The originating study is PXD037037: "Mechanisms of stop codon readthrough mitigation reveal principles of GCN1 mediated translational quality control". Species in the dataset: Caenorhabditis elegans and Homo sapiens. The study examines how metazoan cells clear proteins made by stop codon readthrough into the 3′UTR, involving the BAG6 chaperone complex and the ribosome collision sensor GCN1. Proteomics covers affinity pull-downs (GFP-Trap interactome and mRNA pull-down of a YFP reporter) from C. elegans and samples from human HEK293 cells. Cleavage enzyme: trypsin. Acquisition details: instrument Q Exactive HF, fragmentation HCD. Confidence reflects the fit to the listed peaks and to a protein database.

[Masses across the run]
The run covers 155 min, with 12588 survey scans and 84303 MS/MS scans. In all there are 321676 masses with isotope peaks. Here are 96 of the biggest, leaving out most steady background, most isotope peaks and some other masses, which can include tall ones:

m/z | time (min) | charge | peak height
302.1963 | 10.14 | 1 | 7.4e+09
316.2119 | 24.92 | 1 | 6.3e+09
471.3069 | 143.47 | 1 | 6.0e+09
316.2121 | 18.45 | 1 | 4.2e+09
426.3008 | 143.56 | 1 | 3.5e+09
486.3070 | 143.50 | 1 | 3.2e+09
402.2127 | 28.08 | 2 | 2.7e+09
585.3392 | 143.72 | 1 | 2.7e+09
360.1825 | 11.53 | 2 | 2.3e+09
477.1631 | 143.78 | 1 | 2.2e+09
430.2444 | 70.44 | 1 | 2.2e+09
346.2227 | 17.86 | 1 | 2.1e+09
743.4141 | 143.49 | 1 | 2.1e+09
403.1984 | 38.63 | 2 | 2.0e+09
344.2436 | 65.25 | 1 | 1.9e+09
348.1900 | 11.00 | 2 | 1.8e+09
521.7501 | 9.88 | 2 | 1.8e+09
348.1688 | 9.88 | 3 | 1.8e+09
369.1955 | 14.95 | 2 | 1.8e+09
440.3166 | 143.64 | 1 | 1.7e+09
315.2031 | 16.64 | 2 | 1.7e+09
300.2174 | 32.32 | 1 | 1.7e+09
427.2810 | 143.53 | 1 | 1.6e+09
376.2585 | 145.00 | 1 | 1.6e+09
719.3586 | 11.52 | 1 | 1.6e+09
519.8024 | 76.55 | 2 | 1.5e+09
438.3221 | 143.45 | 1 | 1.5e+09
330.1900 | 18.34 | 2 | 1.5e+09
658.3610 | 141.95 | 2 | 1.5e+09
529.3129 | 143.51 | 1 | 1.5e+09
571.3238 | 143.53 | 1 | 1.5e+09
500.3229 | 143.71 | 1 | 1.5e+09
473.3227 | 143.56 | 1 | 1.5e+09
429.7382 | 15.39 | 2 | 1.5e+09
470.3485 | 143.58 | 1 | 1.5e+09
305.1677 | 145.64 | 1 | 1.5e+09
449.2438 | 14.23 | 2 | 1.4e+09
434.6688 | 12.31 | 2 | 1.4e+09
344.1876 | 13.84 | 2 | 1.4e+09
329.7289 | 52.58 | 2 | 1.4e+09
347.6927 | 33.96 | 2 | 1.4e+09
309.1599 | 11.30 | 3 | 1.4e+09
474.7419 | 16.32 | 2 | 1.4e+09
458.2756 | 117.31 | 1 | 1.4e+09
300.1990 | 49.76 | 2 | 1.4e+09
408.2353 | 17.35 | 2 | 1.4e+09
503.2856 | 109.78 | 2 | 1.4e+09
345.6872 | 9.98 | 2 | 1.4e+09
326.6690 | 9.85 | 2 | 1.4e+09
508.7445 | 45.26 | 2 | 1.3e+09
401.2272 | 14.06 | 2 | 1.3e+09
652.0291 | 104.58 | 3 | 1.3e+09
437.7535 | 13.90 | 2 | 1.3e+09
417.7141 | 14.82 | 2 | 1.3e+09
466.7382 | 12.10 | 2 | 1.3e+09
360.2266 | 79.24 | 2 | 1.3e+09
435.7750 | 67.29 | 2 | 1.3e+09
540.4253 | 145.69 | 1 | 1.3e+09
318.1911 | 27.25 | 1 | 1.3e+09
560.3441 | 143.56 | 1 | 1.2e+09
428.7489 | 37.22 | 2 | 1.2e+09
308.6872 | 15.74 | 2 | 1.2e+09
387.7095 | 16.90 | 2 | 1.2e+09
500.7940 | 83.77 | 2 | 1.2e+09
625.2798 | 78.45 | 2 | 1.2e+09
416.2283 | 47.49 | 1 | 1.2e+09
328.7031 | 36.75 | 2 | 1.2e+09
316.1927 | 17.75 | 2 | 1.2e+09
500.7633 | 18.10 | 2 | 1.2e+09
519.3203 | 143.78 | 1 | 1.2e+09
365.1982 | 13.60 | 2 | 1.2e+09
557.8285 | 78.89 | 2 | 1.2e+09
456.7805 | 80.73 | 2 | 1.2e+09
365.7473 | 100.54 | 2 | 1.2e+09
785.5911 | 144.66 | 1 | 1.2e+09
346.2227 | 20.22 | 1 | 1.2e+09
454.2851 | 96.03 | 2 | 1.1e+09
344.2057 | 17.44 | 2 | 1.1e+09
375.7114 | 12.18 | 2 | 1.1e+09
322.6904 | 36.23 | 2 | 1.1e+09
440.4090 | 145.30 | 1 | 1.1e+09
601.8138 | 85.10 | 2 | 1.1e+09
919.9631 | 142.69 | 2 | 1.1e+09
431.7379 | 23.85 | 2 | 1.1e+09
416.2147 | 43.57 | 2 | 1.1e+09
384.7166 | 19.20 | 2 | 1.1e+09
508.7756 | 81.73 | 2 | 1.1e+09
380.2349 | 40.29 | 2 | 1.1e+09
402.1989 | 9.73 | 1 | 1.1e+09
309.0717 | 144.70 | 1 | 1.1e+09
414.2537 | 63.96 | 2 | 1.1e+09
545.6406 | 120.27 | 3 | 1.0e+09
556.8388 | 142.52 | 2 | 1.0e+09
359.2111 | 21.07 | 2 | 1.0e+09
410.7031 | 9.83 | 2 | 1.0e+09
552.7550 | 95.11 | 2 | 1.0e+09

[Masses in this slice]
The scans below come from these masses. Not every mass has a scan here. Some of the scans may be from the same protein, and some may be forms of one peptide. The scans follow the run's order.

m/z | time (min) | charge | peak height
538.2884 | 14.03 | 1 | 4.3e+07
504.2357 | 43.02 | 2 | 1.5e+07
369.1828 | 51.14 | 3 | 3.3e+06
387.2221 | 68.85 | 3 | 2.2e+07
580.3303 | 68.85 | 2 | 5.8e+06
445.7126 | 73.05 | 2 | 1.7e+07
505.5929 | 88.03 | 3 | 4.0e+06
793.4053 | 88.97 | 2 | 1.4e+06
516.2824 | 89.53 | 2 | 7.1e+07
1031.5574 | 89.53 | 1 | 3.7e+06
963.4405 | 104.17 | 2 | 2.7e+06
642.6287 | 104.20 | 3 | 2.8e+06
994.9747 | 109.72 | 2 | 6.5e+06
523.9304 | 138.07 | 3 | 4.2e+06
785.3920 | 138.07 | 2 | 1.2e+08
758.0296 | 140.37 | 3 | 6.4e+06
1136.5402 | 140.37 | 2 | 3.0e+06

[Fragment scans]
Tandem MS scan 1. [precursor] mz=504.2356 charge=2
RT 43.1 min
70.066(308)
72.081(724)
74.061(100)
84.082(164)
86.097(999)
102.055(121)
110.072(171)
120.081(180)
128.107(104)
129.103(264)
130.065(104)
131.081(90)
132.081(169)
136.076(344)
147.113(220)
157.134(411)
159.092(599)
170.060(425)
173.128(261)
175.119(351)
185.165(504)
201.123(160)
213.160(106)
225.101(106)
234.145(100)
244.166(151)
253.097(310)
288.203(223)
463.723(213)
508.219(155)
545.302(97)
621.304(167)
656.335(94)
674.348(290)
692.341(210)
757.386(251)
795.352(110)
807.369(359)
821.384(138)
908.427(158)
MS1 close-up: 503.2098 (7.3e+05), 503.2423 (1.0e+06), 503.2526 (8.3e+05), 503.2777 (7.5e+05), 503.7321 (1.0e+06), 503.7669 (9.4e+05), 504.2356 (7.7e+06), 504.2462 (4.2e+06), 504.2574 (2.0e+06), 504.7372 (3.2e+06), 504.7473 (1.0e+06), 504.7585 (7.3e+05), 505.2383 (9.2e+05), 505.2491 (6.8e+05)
Peptide candidates:
1. WM[Oxidation]EQEIR	firm
Peaks accounted for: 86.10: imm L/I; 102.06: imm E; 159.09: imm W; 175.12: y1; 288.20: y2; 545.30: y4; 656.34: y5-H2O; 674.35: y5; 757.39: y6-CH4SO; 821.38: y6

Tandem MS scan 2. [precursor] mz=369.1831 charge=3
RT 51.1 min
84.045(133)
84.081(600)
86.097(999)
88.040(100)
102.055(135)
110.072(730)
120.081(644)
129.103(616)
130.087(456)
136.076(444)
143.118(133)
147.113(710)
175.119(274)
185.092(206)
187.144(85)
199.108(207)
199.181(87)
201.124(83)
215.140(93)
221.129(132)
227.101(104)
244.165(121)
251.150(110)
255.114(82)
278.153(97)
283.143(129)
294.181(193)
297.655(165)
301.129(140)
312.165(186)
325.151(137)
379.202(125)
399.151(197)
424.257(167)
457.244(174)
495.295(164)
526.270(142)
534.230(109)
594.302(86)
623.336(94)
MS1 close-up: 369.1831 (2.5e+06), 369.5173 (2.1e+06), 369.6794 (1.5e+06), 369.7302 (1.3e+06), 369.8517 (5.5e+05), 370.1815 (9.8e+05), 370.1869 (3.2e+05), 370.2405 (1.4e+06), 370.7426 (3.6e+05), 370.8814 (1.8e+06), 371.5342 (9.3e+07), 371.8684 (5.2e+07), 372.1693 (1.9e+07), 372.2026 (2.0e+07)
Peptide candidates:
1. PEGDLHYFK	firm
Peaks accounted for: 84.05: imm E-H2O; 84.08: imm K-NH3; 86.10: imm L/I; 88.04: imm D; 102.06: imm E; 110.07: imm H; 120.08: imm F; 129.10: y1-H2O; 130.09: y1-NH3; 136.08: imm Y; 147.11: y1; 199.11: a2; 227.10: b2; 251.15: int(LH); 294.18: y2; 297.66: y4 2+; 301.13: int(HY); 325.15: b6 2+; 399.15: b4; 457.24: y3; 594.30: y4

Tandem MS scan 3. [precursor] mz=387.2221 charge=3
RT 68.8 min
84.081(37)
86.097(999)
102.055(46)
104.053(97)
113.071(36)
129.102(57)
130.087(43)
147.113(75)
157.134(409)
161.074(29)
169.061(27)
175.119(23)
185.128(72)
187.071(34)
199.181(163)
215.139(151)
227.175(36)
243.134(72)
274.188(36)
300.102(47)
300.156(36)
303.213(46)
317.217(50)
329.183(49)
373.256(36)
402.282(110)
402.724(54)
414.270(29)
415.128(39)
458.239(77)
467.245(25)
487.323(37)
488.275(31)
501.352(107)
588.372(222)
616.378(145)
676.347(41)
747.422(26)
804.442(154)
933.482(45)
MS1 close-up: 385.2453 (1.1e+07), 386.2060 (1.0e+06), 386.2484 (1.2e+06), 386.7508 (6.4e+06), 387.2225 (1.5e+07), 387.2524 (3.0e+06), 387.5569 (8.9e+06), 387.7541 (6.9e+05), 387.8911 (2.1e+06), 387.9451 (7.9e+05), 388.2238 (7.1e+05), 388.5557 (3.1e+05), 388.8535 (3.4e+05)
Peptide candidates:
1. ILEGMDVVRK	firm
Peaks accounted for: 84.08: imm K-NH3; 86.10: imm L/I; 102.06: imm E; 104.05: imm M; 129.10: y1-H2O; 130.09: y1-NH3; 147.11: y1; 169.06: int(EG-H2O); 187.07: int(EG); 199.18: a2; 215.14: int(LE-CO); 227.18: b2; 243.13: int(LE); 300.16: int(LEG); 303.21: y2; 402.28: y3; 402.72: y7 2+; 458.24: y8-H2O 2+; 467.25: y8 2+; 501.35: y4; 616.38: y5; 747.42: y6; 804.44: y7; 933.48: y8

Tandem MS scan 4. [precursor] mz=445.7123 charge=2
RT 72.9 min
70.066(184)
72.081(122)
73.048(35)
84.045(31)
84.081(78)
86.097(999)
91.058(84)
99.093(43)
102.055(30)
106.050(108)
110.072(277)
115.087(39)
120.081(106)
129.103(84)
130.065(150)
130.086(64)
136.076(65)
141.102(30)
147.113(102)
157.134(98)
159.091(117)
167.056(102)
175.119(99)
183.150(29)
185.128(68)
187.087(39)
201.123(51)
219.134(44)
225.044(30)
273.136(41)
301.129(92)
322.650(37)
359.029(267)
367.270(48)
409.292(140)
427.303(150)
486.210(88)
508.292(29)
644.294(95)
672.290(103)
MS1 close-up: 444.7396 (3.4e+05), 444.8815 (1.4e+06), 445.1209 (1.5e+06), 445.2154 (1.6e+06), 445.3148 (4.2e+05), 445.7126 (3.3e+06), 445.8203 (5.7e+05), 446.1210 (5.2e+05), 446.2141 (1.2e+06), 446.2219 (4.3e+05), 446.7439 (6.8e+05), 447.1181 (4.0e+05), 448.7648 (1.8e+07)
Peptide candidates:
1. HYGAGWLS	tentative
Peaks accounted for: 86.10: imm L/I; 106.05: y1; 110.07: imm H; 136.08: imm Y; 159.09: imm W; 201.12: y2-H2O; 219.13: y2; 273.14: a2; 301.13: b2; 486.21: b5; 644.29: a6; 672.29: b6

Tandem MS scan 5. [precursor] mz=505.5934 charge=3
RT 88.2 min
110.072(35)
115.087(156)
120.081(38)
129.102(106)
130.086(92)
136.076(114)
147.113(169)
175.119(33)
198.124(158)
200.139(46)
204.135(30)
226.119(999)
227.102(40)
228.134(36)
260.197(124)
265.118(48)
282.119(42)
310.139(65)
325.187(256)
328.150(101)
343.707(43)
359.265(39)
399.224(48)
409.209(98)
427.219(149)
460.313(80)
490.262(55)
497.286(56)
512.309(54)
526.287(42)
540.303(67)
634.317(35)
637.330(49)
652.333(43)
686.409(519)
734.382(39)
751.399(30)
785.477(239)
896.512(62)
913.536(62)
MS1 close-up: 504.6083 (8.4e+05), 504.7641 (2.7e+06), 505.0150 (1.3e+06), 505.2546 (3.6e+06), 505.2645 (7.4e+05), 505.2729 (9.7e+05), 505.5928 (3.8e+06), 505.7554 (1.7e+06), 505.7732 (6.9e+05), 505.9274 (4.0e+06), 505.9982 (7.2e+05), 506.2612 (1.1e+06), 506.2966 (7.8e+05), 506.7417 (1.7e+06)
Peptide candidates:
1. SGHIAVDTPFSVER	fair
Peaks accounted for: 110.07: imm H; 120.08: imm F; 175.12: y1; 282.12: b3; 490.26: y4; 637.33: y5; 734.38: y6

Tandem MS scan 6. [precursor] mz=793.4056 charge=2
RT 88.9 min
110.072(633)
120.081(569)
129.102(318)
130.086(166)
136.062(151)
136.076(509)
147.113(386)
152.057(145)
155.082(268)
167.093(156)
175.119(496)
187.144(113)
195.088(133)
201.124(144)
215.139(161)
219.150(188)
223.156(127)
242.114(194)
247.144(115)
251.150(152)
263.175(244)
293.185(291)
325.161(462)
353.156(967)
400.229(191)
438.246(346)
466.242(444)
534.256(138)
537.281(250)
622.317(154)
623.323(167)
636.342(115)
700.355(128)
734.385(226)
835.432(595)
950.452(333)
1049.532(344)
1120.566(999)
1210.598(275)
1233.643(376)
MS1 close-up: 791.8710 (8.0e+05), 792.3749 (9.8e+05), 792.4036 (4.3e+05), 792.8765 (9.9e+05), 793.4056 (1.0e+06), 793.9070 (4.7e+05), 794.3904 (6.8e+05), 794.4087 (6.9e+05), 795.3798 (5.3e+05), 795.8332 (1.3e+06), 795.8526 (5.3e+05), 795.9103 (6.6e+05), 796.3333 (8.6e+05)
Peptide candidates:
1. ASGHIAVDTPFSVER	firm
Peaks accounted for: 110.07: imm H; 120.08: imm F; 167.09: int(GH-CO); 175.12: y1; 195.09: int(GH); 223.16: int(HI-CO); 251.15: int(HI); 325.16: a4; 353.16: b4; 438.25: a5; 466.24: b5; 537.28: b6; 636.34: b7; 734.39: y6; 835.43: y7; 950.45: y8; 1049.53: y9; 1120.57: y10; 1233.64: y11

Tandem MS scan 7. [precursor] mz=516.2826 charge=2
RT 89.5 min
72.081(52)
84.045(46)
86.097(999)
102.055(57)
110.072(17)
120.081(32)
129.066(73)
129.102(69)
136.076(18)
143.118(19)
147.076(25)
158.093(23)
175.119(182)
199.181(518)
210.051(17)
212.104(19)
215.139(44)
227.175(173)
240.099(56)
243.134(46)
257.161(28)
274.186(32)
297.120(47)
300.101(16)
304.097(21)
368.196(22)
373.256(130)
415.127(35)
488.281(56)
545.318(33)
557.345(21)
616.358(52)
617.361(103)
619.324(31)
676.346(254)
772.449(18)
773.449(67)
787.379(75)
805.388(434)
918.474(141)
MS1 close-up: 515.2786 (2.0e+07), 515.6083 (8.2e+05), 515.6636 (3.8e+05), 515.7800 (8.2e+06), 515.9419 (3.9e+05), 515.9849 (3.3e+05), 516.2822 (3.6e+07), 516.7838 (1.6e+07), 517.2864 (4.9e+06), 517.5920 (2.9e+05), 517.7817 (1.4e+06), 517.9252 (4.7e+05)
Relative to scan 3, this peptide measures about 128.09 Da lighter. The peaks in common include scan 3's b2. Moved by the same mass: scan 3's y2 to 175.12 (y1 here), y3 to 274.19 (y2 here), y4 to 373.26 (y3 here), y5 to 488.28 (y4 here), y6 to 619.32 (y5 here).
Peptide candidates:
1. ILEGMDVVR	firm
Peaks accounted for: 72.08: imm V; 84.05: imm E-H2O; 86.10: imm L/I; 102.06: imm E; 158.09: y1-NH3; 175.12: y1; 199.18: a2; 215.14: int(LE-CO); 227.18: b2; 243.13: int(LE); 257.16: y2-NH3; 274.19: y2; 304.10: int(GMD); 373.26: y3; 488.28: y4; 619.32: y5; 676.35: y6; 787.38: y7-H2O; 805.39: y7; 918.47: y8

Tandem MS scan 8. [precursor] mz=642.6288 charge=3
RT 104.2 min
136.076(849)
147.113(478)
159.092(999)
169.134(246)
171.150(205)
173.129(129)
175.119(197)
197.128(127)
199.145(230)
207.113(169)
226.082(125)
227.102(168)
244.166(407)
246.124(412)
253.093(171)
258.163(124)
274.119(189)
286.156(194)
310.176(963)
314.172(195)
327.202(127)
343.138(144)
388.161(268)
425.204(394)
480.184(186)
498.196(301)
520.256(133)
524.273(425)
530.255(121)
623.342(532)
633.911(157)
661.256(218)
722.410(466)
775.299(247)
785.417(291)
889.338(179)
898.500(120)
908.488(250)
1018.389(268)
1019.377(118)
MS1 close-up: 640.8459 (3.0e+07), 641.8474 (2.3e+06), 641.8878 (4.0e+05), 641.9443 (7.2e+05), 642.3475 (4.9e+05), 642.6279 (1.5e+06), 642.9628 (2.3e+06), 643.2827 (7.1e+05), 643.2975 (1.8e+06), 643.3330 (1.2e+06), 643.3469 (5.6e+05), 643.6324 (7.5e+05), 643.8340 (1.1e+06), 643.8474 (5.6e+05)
Peptide candidates:
1. HN[Deamidated]SGTYNNEWVVVDYK	firm
Peaks accounted for: 136.08: imm Y; 147.11: y1; 159.09: imm W; 171.15: int(VV-CO); 199.15: int(VV); 253.09: b2; 286.16: int(WV); 310.18: y2; 314.17: int(VVD); 425.20: y3; 480.18: b5-H2O; 498.20: b5; 524.27: y4; 623.34: y5; 661.26: b6; 722.41: y6; 775.30: b7; 889.34: b8; 908.49: y7; 1018.39: b9

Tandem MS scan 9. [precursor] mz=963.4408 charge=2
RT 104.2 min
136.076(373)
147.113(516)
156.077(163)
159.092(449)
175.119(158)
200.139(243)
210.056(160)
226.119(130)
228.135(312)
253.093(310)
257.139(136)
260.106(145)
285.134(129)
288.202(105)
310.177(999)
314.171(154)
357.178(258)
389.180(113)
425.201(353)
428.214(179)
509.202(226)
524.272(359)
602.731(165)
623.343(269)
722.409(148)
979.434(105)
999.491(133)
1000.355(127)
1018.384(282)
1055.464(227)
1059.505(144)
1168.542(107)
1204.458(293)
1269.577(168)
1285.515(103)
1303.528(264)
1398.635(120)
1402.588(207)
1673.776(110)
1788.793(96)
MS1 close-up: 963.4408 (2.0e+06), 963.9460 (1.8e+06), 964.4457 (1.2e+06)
Same neutral mass as scan 8, in a different charge state and at about the same time. The peaks in common include scan 8's b2, b9, y1, y2, y3, y4, y5 and y6.
Peptide candidates:
1. HN[Deamidated]SGTYNNEWVVVDYK	firm
Peaks accounted for: 136.08: imm Y; 147.11: y1; 159.09: imm W; 253.09: b2; 310.18: y2; 314.17: int(VVD); 425.20: y3; 524.27: y4; 602.73: b10 2+; 623.34: y5; 722.41: y6; 1018.38: b9; 1204.46: b10; 1285.52: b11-H2O; 1303.53: b11; 1402.59: b12; 1673.78: y14; 1788.79: y15

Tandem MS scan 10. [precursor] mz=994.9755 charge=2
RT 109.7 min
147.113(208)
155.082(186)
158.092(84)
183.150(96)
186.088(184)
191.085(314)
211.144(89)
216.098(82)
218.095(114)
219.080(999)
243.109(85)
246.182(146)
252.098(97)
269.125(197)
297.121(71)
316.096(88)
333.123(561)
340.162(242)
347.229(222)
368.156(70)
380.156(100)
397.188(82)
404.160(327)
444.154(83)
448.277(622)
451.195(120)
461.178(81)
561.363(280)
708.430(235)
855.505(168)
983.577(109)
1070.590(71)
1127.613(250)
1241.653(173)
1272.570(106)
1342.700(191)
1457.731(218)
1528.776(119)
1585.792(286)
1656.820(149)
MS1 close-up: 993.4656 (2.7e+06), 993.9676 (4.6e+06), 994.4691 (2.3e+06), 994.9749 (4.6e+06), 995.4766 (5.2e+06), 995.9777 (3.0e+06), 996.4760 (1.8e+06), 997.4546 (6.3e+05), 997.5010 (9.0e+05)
Peptide candidates:
1. M[Oxidation]ANAGADTNGSQFFITTVK	firm
Peaks accounted for: 147.11: y1; 155.08: b2-CH4SO; 158.09: int(AN-CO); 186.09: int(AN); 191.09: a2; 216.10: int(TN); 219.08: b2; 243.11: int(NAG); 246.18: y2; 269.13: b3-CH4SO; 316.10: b3-NH3; 333.12: b3; 340.16: b4-CH4SO; 347.23: y3; 404.16: b4; 444.15: b5-NH3; 448.28: y4; 461.18: b5; 561.36: y5; 708.43: y6; 855.51: y7; 1070.59: y9; 1127.61: y10; 1241.65: y11; 1342.70: y12; 1457.73: y13; 1528.78: y14; 1585.79: y15; 1656.82: y16

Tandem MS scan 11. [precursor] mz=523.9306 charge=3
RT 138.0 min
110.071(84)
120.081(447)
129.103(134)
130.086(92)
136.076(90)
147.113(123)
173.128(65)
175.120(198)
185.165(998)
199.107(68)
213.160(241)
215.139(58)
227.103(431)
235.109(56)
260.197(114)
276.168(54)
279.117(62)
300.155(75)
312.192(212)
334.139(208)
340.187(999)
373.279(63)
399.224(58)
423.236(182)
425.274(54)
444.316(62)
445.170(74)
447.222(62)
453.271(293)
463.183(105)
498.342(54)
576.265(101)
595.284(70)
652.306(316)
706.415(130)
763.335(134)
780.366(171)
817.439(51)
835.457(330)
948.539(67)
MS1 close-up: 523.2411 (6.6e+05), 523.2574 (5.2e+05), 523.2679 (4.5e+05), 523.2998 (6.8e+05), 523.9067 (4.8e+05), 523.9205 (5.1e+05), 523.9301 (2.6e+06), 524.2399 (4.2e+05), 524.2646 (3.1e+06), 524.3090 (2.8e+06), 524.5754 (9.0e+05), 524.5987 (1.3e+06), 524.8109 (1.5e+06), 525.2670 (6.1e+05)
Peptide candidates:
1. VIADFMIQGGDFTR	firm
Peaks accounted for: 120.08: imm F; 175.12: y1; 185.17: a2; 213.16: b2; 276.17: y2; 279.12: int(FM); 300.16: int(IAD); 334.14: int(ADF); 399.22: b4; 423.24: y3; 447.22: int(IADF); 595.28: y5; 652.31: y6; 763.34: y7-NH3; 780.37: y7
Probably co-isolated: VIEFDALLK/2 at m/z 524.31, with 147.11: y1; 260.20: y2; 373.28: y3; 444.32: y4; 706.42: y6; 835.46: y7; 948.54: y8

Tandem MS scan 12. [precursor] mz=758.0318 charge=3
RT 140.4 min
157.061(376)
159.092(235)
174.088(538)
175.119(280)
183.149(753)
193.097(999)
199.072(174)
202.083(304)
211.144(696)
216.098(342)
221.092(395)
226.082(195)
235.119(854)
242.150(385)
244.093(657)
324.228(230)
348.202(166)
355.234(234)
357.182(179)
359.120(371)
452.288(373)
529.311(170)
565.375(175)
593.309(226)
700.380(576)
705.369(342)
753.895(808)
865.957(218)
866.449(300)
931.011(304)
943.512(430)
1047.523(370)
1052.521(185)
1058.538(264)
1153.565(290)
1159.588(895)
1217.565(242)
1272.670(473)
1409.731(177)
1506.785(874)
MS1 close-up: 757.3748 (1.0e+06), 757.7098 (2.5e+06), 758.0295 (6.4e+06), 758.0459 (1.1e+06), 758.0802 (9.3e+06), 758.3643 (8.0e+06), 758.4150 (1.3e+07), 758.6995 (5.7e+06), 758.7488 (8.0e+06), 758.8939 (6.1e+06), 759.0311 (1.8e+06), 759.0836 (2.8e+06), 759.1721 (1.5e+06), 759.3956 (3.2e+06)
Peptide candidates:
1. NEDILFSHVTWSSYGTM[Oxidation]LR	good
Peaks accounted for: 159.09: imm W; 175.12: y1; 216.10: a2; 226.08: b2-H2O; 244.09: b2; 359.12: b3; 529.31: y5-CH4SO; 593.31: y5; 1052.52: y9-CH4SO; 1153.57: y10-CH4SO; 1217.57: y10
Probably co-isolated: NSPLLQLPHITDYNLQHLR/3 at m/z 758.08, with 202.08: b2; 943.51: y7; 1058.54: y8; 1159.59: y9; 1272.67: y10; 1409.73: y11; 1506.79: y12

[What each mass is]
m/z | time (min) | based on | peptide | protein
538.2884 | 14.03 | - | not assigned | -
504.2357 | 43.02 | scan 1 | WM[Oxidation]EQEIR | Y37D8A.2
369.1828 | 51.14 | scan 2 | PEGDLHYFK | Y37D8A.2
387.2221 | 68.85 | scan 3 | ILEGMDVVRK | cyn-5
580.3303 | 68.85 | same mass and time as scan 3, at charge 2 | ILEGMDVVRK | cyn-5
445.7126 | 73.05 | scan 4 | HYGAGWLS (uncertain) | cyn-5, if the peptide is right
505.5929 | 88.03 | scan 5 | SGHIAVDTPFSVER (uncertain) | cyn-5, if the peptide is right
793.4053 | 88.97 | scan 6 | ASGHIAVDTPFSVER | cyn-5
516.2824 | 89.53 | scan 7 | ILEGMDVVR | cyn-5 (or a close relative)
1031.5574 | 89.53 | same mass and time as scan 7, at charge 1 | ILEGMDVVR | cyn-5 (or a close relative)
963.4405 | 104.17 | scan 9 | HN[Deamidated]SGTYNNEWVVVDYK | Y37D8A.2
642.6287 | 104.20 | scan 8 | HN[Deamidated]SGTYNNEWVVVDYK | Y37D8A.2
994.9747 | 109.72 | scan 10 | M[Oxidation]ANAGADTNGSQFFITTVK | cyn-5
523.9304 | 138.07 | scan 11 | VIADFMIQGGDFTR | cyn-5
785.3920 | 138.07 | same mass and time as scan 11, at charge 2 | VIADFMIQGGDFTR | cyn-5
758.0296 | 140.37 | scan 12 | NEDILFSHVTWSSYGTM[Oxidation]LR | Y37D8A.2
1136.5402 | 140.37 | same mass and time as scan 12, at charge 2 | NEDILFSHVTWSSYGTM[Oxidation]LR | Y37D8A.2

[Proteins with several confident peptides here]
- Scans 1, 2, 8, 9 and 12: 4 peptides of Putative phospholipase B-like 1 (Y37D8A.2, Q9XWV2). These scans cover residues 30-38, 131-137, 222-240 and 327-342 of its 571 residues.
- Scans 3, 6, 7, 10 and 11: 5 peptides of Peptidyl-prolyl cis-trans isomerase 5 (cyn-5, P52013). These scans cover residues 81-94, 125-143, 157-166 and 186-200 of its 204 residues. 1 of the peptides could also come from a close relative. Scans 4 and 5 may belong here too.